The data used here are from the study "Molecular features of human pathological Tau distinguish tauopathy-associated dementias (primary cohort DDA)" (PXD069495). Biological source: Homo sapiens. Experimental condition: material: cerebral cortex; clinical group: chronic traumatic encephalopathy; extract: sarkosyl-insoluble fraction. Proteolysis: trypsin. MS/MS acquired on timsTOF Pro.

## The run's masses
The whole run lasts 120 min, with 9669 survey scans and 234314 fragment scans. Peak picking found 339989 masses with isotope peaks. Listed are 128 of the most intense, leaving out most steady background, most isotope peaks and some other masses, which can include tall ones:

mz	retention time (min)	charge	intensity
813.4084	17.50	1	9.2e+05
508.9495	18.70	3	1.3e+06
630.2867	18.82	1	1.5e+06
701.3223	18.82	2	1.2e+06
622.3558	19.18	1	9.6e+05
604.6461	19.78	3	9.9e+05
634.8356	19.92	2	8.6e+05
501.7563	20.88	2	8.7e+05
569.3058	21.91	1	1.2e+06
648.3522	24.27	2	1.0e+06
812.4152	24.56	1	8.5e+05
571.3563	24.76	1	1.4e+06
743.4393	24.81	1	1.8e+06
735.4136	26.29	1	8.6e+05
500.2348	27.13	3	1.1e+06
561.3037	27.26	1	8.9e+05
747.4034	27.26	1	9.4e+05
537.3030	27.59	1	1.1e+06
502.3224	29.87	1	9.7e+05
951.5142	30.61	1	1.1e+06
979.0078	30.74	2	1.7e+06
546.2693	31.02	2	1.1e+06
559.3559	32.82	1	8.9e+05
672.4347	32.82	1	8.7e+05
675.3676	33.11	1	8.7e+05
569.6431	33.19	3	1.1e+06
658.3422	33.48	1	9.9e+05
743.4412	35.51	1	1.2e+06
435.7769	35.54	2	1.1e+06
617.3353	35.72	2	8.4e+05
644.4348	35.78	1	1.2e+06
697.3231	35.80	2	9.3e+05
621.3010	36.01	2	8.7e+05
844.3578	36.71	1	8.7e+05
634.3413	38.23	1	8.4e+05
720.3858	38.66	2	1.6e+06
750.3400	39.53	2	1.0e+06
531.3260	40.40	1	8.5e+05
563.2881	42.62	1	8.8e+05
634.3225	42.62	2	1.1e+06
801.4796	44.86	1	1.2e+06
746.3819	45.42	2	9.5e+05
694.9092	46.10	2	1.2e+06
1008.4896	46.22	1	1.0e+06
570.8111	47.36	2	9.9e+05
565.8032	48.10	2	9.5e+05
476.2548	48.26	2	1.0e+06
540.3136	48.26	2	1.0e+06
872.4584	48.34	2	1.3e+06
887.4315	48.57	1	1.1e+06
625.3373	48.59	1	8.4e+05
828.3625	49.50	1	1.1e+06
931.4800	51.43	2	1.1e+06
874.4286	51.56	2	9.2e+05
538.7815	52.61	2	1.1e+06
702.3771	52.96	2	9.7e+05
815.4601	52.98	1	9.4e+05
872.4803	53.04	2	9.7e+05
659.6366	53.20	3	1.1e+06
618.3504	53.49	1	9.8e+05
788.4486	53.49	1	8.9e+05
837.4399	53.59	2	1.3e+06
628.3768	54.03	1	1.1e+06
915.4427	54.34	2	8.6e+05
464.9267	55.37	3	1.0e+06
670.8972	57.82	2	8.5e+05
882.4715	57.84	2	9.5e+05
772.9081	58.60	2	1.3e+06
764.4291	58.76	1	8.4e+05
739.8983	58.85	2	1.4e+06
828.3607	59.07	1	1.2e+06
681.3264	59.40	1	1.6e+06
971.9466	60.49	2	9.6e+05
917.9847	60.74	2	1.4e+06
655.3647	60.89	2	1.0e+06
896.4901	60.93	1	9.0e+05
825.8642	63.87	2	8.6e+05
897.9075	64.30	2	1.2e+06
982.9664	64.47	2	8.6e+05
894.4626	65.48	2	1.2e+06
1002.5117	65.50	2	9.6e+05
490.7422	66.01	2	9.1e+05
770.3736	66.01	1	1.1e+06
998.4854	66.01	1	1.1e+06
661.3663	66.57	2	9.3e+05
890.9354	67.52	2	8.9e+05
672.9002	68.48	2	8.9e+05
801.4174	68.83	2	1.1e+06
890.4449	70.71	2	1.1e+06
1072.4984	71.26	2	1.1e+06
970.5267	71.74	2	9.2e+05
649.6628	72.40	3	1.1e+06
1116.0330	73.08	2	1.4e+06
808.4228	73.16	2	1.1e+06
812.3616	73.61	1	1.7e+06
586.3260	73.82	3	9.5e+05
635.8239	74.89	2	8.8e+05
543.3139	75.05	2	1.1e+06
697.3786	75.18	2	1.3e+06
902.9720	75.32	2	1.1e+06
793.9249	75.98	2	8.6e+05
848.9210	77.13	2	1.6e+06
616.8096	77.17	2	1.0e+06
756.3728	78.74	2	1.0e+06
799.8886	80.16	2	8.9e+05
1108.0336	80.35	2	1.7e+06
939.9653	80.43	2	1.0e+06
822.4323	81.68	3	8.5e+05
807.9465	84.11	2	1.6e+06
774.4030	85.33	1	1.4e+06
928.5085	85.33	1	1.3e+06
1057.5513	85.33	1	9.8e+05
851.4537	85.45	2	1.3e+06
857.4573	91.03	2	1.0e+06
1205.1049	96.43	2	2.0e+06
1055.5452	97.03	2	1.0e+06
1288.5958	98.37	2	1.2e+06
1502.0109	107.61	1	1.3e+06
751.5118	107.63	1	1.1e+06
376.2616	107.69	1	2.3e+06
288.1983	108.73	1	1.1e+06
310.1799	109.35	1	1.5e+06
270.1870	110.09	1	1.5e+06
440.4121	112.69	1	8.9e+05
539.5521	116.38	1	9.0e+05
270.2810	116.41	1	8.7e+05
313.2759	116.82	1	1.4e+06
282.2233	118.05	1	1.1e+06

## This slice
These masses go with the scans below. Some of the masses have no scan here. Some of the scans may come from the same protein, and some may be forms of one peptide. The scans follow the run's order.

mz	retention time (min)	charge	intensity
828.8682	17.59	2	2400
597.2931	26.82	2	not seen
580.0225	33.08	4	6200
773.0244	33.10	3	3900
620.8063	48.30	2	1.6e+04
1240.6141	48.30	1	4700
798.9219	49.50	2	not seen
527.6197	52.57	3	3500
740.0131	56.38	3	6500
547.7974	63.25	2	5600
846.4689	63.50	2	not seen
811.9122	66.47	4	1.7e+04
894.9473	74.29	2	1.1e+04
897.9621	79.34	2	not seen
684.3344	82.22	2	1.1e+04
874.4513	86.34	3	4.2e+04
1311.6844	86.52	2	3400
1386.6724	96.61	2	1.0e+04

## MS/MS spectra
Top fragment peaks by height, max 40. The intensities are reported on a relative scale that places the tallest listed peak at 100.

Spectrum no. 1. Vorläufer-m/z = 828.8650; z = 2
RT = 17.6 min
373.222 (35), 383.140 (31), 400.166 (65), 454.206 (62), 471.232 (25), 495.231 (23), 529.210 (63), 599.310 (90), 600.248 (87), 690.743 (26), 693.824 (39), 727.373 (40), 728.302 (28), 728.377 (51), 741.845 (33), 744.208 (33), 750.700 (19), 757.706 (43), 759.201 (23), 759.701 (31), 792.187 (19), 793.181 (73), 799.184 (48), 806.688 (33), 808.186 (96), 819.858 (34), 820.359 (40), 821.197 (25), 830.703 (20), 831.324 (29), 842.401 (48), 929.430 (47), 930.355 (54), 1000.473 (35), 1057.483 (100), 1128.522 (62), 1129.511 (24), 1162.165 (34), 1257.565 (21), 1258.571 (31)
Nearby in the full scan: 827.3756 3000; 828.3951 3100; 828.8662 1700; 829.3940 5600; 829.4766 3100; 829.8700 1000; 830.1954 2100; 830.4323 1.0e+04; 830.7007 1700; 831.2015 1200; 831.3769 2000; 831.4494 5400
Putative peptide: C(pam)PQEAGASDQPEPTR
Reliability: firm, 99%
Source protein: A-kinase anchor protein 5 (AKAP5, P24588)
Peak labels:
y3	373.222
b3-NH3	383.140
b3	400.166
b4	529.210
y5	599.310
b5	600.248
y6	727.373
b7	728.302
y14++	741.845
parent-H2O++	819.858
parent-NH3++	820.359
y7	842.401
y8	929.430
b9	930.355
y9	1000.473
y10	1057.483
y11	1128.522
y12	1257.565
y12 13C	1258.571

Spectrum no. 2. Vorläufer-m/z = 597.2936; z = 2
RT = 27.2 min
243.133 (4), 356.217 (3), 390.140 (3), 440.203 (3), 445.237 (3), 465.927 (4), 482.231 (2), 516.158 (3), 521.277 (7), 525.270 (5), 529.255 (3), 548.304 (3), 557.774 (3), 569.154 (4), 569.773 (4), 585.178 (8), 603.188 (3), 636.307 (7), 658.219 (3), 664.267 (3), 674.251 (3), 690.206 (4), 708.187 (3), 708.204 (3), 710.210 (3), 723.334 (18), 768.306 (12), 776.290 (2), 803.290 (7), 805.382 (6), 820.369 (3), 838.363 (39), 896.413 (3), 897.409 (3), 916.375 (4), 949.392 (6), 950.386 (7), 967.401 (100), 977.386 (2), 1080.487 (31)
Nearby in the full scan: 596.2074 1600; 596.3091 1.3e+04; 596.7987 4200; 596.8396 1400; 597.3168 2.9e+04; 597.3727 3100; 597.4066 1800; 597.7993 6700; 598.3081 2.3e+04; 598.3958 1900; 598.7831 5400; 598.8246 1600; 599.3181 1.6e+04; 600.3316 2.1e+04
Putative peptide: IIEDSDC(pam)SIK
Reliability: firm, 99%
Source protein: A-kinase anchor protein 5 (AKAP5, P24588)
Peak labels:
int(IE)	243.133
b3	356.217
y4	521.277
y5	636.307
y6	723.334
y7	838.363
b8-H2O	916.375
y8-H2O	949.392
y8-NH3	950.386
y8	967.401
y9	1080.487

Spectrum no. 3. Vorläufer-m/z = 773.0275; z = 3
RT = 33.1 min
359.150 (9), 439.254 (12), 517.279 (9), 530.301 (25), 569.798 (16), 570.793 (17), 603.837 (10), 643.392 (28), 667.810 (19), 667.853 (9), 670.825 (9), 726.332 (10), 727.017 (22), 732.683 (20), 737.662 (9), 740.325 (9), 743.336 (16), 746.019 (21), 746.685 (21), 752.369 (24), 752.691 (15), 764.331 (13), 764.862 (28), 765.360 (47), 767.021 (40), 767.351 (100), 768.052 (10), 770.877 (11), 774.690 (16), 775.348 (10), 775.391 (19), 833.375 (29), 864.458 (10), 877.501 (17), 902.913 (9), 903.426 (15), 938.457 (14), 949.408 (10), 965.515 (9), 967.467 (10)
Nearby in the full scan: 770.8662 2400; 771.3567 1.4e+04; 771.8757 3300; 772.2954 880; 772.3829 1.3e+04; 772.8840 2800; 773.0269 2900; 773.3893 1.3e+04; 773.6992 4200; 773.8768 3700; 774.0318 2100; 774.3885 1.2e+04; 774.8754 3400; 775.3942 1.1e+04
Putative peptide: QM(ox)EKDETVSDC(pam)SPHIANIGR
Reliability: good, 90%
Source protein: F-actin-capping protein subunit beta (CAPZB, P47756)
Peak labels:
y8++	439.254
y5	530.301
y10++	569.798
y6	643.392
y12++	670.825
parent-H2O+++	767.021
parent-NH3+++	767.351
y14++	770.877
y8	877.501

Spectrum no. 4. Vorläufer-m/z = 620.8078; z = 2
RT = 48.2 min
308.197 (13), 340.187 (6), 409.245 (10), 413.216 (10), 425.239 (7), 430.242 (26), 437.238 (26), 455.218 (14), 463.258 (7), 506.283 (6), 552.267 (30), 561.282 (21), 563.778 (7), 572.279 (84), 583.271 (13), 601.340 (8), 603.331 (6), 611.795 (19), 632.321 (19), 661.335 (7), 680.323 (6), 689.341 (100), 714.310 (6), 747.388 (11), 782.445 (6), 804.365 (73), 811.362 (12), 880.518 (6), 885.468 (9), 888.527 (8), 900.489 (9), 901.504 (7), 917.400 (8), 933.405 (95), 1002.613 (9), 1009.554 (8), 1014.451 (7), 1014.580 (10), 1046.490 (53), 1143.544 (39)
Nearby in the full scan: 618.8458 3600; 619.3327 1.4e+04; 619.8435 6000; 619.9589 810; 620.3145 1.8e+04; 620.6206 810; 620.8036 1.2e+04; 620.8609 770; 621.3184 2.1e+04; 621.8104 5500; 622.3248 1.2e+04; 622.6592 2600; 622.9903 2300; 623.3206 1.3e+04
Putative peptide: PPLEDGAMPSAR
Reliability: firm, 99%
Source protein: F-actin-capping protein subunit beta (CAPZB, P47756)
Peak labels:
b3	308.197
int(PLE)	340.187
a4	409.245
y4-NH3	413.216
y4	430.242
b4	437.238
b5	552.267
y5	561.282
y11++	572.279
int(PLEDGA)	583.271
parent-H2O++	611.795
y6	632.321
b7	680.323
y7	689.341
y8	804.365
b8	811.362
y9	933.405
y10	1046.490
y11	1143.544

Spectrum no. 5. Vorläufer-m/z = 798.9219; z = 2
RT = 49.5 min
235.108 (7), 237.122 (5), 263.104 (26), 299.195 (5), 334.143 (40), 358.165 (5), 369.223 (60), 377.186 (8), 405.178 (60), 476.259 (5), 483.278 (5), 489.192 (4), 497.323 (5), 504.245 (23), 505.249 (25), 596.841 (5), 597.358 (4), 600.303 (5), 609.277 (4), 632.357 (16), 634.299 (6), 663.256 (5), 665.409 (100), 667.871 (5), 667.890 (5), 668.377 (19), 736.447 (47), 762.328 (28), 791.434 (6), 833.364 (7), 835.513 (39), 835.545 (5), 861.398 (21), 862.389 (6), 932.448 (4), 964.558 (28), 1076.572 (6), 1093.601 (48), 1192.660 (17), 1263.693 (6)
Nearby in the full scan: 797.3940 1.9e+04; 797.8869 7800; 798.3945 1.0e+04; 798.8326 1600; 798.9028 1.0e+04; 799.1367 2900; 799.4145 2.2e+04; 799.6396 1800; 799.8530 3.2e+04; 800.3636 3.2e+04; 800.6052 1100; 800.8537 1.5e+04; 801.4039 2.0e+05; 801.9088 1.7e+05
Putative peptide: DFAAVEEVAPAKPPR
Reliability: firm, 99%
Source protein: WD repeat-containing protein 44 (WDR44, Q5JSH3)
Peak labels:
a2	235.108
b2	263.104
b3	334.143
y3	369.223
b4	405.178
y4	497.323
b5	504.245
y11++	596.841
y12++	632.357
y6	665.409
y13++	667.871
y7	736.447
b7	762.328
y8	835.513
b8	861.398
b9	932.448
y9	964.558
y10-NH3	1076.572
y10	1093.601
y11	1192.660
y12	1263.693

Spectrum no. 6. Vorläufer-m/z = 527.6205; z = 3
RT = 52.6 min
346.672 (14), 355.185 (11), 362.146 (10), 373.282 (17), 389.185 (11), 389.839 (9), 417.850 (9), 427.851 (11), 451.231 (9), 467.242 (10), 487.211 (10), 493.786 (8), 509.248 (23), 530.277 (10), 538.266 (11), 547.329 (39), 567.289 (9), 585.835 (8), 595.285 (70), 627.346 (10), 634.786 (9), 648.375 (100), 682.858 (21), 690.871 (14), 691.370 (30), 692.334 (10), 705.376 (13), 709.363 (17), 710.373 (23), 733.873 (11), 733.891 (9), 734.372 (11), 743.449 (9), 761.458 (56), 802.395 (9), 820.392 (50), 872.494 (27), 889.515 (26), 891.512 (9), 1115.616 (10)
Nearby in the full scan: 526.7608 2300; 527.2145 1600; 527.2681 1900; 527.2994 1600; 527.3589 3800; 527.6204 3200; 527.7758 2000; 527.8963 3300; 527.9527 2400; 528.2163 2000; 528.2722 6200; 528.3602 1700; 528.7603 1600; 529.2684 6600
Putative peptide: SLEHAGPQLTC(pam)ILK
Reliability: firm, 99%
Source protein: Protein DENND6B (DENND6B, Q8NEG7)
Peak labels:
b7++	346.672
y3	373.282
int(LTC(pam))	389.185
int(LEHA)	451.231
b9++	467.242
y8++	493.786
b10-NH3++	509.248
b5	538.266
y4	547.329
a6	567.289
b6	595.285
y5	648.375
y12++	690.871
b7	692.334
b13-NH3++	709.363
y6-H2O	743.449
y6	761.458
b8-H2O	802.395
b8	820.392
y7-NH3	872.494
y7	889.515

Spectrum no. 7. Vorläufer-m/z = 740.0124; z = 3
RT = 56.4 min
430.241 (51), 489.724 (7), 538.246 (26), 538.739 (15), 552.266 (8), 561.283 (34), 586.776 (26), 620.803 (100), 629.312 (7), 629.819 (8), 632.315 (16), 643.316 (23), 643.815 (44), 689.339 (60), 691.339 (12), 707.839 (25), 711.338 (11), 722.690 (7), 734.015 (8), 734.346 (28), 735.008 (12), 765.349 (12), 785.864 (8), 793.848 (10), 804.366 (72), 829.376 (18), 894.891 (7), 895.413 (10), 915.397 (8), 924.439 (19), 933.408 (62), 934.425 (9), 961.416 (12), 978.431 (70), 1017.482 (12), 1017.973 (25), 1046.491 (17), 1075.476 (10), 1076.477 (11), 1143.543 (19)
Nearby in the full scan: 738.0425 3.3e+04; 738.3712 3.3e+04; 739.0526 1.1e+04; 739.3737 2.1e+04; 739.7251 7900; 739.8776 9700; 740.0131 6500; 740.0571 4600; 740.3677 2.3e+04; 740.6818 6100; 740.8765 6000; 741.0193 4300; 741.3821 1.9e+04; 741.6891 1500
Against scan 4, the neutral mass is about 977.41 Da heavier. Recurring here: scan 4's y4, y5, y6, y7, y8, y9, y10 and y11.
Putative peptide: SPWSNKYDPPLEDGAMPSAR
Reliability: firm, 99%
Source protein: F-actin-capping protein subunit beta (CAPZB, P47756)
Peak labels:
y4	430.241
b8++	489.724
b9++	538.246
int(PPLED)	552.266
y5	561.283
b10++	586.776
y12++	620.803
y6	632.315
b11++	643.316
y7	689.339
b12++	707.839
parent-H2O+++	734.015
parent-NH3+++	734.346
b13++	765.349
b14++	793.848
y8	804.366
b15++	829.376
b16++	894.891
y9-H2O	915.397
y17++	924.439
y9	933.408
b17-H2O++	934.425
b8-NH3	961.416
b8	978.431
y18++	1017.482
y10	1046.491
b9	1075.476
b9 13C	1076.477
y11	1143.543

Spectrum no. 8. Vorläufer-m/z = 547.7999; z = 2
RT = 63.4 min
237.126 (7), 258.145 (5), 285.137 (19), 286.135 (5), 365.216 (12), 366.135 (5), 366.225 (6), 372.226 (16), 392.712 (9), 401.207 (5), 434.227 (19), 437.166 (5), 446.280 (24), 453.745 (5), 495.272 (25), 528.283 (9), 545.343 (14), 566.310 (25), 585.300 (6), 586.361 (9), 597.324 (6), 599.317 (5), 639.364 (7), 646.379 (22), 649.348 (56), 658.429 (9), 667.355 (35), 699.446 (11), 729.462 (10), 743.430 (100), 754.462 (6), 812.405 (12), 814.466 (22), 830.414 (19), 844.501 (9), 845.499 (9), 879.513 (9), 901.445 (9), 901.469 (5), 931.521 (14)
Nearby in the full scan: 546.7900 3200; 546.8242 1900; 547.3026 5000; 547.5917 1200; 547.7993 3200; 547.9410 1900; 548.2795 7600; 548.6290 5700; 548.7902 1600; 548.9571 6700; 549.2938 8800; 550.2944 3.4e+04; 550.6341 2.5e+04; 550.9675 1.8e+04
Putative peptide: YSDAIVWLK
Reliability: good, 90%
Source protein: Asparagine--tRNA ligase, cytoplasmic (NARS1, O43776)
Peak labels:
b3	366.135
b4	437.166
y3	446.280
y4	545.343
y5	658.429
y6	729.462
y7	844.501
y7 13C	845.499
y8	931.521

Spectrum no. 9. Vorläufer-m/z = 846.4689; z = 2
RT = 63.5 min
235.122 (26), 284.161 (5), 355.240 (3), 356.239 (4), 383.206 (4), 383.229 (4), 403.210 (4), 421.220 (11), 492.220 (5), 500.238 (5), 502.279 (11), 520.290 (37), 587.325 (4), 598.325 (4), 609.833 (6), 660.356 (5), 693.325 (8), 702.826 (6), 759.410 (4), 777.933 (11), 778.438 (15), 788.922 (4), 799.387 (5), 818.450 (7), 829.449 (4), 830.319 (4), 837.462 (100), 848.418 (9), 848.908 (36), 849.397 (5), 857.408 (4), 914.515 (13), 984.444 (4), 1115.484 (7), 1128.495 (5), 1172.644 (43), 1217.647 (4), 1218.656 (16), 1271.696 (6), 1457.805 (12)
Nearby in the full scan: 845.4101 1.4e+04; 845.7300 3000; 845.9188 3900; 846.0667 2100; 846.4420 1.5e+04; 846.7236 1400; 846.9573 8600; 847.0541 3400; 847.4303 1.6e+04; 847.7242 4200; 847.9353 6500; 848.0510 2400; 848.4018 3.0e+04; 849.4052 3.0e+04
Putative peptide: HPSVVPGSIAFSLPQR
Reliability: good, 90%
Source protein: Vesicle-fusing ATPase (NSF, P46459)
Peak labels:
b2	235.122
int(PSV)	284.161
y3-NH3	383.206
int(PSVV)	383.229
b4-H2O	403.210
b4	421.220
b5-H2O	502.279
b5	520.290
b15++	759.410
y15++	777.933
y15++ 13C	778.438
y7	818.450
parent-H2O++	837.462
y8-NH3	914.515
y11	1172.644
y12	1271.696
y14	1457.805

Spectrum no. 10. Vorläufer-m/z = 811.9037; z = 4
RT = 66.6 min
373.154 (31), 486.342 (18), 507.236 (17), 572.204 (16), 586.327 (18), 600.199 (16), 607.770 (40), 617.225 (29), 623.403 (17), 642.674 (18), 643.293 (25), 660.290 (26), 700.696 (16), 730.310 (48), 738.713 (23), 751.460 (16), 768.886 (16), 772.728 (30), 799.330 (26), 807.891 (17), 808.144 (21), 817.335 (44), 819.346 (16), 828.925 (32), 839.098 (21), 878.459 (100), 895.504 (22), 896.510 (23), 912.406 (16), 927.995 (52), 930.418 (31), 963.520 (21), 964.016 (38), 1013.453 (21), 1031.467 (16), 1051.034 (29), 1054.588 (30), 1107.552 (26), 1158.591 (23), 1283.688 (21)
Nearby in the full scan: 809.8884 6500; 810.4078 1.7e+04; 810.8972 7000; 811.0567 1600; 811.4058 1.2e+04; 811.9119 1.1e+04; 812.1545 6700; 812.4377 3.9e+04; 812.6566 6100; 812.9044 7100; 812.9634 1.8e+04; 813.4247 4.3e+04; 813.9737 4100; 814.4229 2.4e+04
Putative peptide: C(pam)PTDELSLTNC(pam)AVVNEKDFQSGQHVIVR
Reliability: good, 95%
Source protein: Vesicle-fusing ATPase (NSF, P46459)
Peak labels:
b3	373.154
y4	486.342
b5	617.225
y5	623.403
y17+++	642.674
int(PTDELS)	643.293
y18+++	700.696
b6	730.310
y19+++	738.713
y6	751.460
b7-H2O	799.330
b7	817.335
y14++	828.925
y22+++	839.098
y15++	878.459
y8	895.504
y8 13C	896.510
b8-H2O	912.406
y16++	927.995
b8	930.418
y17++	963.520
y17++ 13C	964.016
b9-H2O	1013.453
b9	1031.467
y19++	1107.552

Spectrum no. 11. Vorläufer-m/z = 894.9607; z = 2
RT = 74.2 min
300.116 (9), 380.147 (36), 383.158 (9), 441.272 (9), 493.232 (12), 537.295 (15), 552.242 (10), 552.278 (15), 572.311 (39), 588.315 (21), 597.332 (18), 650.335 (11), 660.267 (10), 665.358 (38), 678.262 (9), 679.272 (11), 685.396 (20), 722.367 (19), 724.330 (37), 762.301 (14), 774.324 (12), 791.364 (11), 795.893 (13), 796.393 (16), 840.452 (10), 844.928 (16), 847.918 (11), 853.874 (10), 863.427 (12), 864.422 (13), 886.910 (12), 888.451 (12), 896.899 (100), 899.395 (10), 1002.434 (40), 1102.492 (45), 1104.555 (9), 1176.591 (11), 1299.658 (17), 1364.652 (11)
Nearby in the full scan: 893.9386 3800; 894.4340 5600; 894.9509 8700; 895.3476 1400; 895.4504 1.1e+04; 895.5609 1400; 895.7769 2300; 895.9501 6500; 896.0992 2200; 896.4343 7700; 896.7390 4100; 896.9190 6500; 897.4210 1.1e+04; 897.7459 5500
Putative peptide: TPPQIQPFSQDDFLR
Reliability: tentative, 60%
Competing matches: TRSRSPESQVIGENTK [speculative, 10%]
Source protein: Protein DENND6B (DENND6B, Q8NEG7), if the peptide is right
Peak labels for the leading candidate:
b5	537.295
b6	665.358
y13++	795.893
y13++ 13C	796.393

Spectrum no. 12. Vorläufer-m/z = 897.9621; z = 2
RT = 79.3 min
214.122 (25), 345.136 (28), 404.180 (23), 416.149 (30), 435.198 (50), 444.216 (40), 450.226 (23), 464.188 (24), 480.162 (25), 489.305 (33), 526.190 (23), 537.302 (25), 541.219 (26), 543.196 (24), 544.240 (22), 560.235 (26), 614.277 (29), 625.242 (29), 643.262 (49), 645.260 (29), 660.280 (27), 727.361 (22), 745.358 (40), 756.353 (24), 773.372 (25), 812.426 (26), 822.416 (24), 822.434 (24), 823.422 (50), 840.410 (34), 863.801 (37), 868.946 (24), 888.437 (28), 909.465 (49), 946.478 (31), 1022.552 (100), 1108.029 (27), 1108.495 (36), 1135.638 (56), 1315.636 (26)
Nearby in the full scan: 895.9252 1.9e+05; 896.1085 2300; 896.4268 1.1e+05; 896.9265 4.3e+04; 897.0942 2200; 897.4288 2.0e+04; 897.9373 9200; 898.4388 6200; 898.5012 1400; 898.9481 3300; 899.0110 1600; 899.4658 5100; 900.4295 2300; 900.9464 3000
Putative peptide: TDNTEVLLSADFTGAIK
Reliability: good, 90%
Source protein: WD repeat-containing protein 44 (WDR44, Q5JSH3)
Peak labels:
y5	489.305
b5-H2O	543.196
b6-NH3	643.262
b6	660.280
b7-NH3	756.353
b7	773.372
y8	822.434
y9	909.465
y10	1022.552
y11	1135.638

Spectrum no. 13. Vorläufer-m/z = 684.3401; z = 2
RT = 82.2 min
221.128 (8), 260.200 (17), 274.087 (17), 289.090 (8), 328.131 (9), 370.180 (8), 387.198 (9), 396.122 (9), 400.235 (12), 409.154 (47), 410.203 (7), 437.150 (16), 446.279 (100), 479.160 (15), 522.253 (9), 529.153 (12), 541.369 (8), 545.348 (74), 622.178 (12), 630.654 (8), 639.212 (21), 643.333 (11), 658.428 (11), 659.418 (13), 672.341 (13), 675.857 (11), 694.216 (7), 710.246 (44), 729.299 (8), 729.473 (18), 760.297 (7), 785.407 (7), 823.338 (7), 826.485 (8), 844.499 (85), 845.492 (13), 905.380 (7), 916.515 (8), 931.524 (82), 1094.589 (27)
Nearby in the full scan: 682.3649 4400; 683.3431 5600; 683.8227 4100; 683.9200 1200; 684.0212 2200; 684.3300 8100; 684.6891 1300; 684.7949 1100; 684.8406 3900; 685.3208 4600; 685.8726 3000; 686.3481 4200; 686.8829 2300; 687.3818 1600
Relative to scan 8, this peptide measures about 273.08 Da heavier. Recurring here: scan 8's y3, y4, y5, y6, y7 and y8. Shifted by that mass: that scan's b3 to 639.212 (b5 here), b4 to 710.246 (b6 here).
Putative peptide: (fo)-MNYSDAIVWLK
Reliability: good, 90%
Source protein: Asparagine--tRNA ligase, cytoplasmic (NARS1, O43776)
Peak labels:
y2	260.200
b2	274.087
a3	409.154
b3	437.150
y3	446.279
y4	545.348
b5-NH3	622.178
b5	639.212
y5	658.428
b6	710.246
y6	729.473
b7	823.338
y7-H2O	826.485
y7	844.499
b8-NH3	905.380
y8	931.524
y9	1094.589

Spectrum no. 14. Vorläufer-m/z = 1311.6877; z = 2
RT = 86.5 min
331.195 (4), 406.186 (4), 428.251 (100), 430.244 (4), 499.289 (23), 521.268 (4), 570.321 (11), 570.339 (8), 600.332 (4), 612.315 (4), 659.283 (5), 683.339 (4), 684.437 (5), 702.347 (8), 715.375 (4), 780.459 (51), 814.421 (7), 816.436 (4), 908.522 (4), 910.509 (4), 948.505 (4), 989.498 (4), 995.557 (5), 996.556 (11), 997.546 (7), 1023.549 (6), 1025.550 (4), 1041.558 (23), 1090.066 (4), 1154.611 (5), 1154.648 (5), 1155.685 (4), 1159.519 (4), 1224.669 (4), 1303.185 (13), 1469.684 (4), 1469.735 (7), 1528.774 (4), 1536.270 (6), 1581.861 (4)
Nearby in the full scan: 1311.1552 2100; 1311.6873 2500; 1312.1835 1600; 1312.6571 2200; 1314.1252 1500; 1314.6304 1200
Putative peptide: VASSVEQLNIIEDEVSQPLAAPPSK with an M+1 precursor
Reliability: fair, 80%
Source protein: Membrane-associated phosphatidylinositol transfer protein 2 (PITPNM2, Q9BZ72), if the peptide is right
Peak labels:
y3	331.195
y4	428.251
y5	499.289
y6	570.321
b7-H2O	683.339
y8	780.459
b8	814.421
y9	908.522
y10	995.557
y10 13C	996.556
b10-H2O	1023.549
b10	1041.558
b11	1154.648

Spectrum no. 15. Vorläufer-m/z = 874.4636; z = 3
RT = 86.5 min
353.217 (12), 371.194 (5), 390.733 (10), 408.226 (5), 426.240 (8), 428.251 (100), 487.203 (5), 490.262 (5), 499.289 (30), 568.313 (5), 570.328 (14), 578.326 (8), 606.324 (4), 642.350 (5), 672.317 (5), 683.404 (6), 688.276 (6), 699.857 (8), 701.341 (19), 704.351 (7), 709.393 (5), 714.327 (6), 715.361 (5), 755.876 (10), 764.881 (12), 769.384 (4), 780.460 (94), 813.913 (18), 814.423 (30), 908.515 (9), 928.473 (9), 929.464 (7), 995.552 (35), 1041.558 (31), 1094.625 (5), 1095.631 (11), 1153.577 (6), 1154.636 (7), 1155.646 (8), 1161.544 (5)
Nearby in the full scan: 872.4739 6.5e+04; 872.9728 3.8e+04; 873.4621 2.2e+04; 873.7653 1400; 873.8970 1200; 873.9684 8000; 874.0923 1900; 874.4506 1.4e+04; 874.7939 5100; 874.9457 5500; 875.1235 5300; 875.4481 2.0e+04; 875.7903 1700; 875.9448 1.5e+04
Putative peptide: VASSVEQLNIIEDEVSQPLAAPPSK
Reliability: firm, 99%
Source protein: Membrane-associated phosphatidylinositol transfer protein 2 (PITPNM2, Q9BZ72)
Peak labels:
int(PLAA)	353.217
int(EQL)	371.194
y8++	390.733
b5-H2O	426.240
y4	428.251
int(IEDE)	487.203
y5	499.289
y6	570.328
y7	683.404
b7	701.341
y8	780.460
b8	814.423
y9	908.515
b9	928.473
y10	995.552
b10	1041.558
y11	1094.625
b11	1154.636
b11 13C	1155.646

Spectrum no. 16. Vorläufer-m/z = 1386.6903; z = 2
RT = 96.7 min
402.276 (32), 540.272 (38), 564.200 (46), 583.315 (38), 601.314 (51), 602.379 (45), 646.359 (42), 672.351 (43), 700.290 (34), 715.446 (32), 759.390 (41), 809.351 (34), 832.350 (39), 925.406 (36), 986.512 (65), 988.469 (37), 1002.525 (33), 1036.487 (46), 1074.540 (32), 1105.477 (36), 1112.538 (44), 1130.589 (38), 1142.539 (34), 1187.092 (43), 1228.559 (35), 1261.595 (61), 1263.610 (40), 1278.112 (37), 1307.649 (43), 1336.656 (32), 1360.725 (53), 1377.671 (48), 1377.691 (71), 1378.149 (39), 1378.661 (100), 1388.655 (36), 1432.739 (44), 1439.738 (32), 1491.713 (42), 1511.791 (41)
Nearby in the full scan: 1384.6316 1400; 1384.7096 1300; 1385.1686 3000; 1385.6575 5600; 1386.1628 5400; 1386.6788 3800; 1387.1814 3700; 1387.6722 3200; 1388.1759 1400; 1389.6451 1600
Putative peptide: ASEISIASQVSGMAESYTASSIAQIAAK with an M+1 precursor
Reliability: speculative, 35%
Source protein: a variant or close relative of Membrane-associated phosphatidylinositol transfer protein 2 (PITPNM2, Q9BZ72), if the peptide is right
Peak labels:
y4	402.276
b6-H2O	583.315
b6	601.314
b7	672.351
b8	759.390
b10	986.512
b12-H2O	1112.538
b12	1130.589
b13	1261.595
parent-NH3++	1377.671
y14	1439.738

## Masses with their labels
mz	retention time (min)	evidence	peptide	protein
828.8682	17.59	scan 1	C(pam)PQEAGASDQPEPTR	AKAP5
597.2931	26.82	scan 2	IIEDSDC(pam)SIK	AKAP5
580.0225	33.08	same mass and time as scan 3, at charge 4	QM(ox)EKDETVSDC(pam)SPHIANIGR	CAPZB
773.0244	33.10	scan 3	QM(ox)EKDETVSDC(pam)SPHIANIGR	CAPZB
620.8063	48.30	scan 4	PPLEDGAMPSAR	CAPZB
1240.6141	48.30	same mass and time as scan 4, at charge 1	PPLEDGAMPSAR	CAPZB
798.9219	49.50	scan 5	DFAAVEEVAPAKPPR	WDR44
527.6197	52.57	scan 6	SLEHAGPQLTC(pam)ILK	DENND6B
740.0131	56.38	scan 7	SPWSNKYDPPLEDGAMPSAR	CAPZB
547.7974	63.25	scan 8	YSDAIVWLK	NARS1
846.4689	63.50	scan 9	HPSVVPGSIAFSLPQR	NSF
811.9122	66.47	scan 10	C(pam)PTDELSLTNC(pam)AVVNEKDFQSGQHVIVR	NSF
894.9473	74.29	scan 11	TPPQIQPFSQDDFLR (uncertain)	DENND6B, if the peptide is right
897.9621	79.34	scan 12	TDNTEVLLSADFTGAIK	WDR44
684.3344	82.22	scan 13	(fo)-MNYSDAIVWLK	NARS1
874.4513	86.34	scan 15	VASSVEQLNIIEDEVSQPLAAPPSK	PITPNM2
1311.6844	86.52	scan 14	VASSVEQLNIIEDEVSQPLAAPPSK with an M+1 precursor (uncertain)	PITPNM2, if the peptide is right
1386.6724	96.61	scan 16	ASEISIASQVSGMAESYTASSIAQIAAK with an M+1 precursor (only a guess)	a variant or close relative of PITPNM2, if the peptide is right

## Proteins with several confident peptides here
- Scans 1 and 2: 2 peptides of A-kinase anchor protein 5 (AKAP5, P24588). These scans cover residues 62-76 and 144-153 of its 427 residues.
- Scans 3, 4 and 7: 3 peptides of F-actin-capping protein subunit beta (CAPZB, P47756). These scans cover residues 73-92 and 196-215 of its 272 residues.
- Scans 5 and 12: 2 peptides of WD repeat-containing protein 44 (WDR44, Q5JSH3). These scans cover residues 202-216 and 887-903 of its 913 residues.
- Scans 8 and 13: 2 peptides of Asparagine--tRNA ligase, cytoplasmic (NARS1, O43776). These scans cover residues 391-401 of its 548 residues.
- Scans 9 and 10: 2 peptides of Vesicle-fusing ATPase (NSF, P46459). These scans cover residues 11-38 and 52-67 of its 744 residues.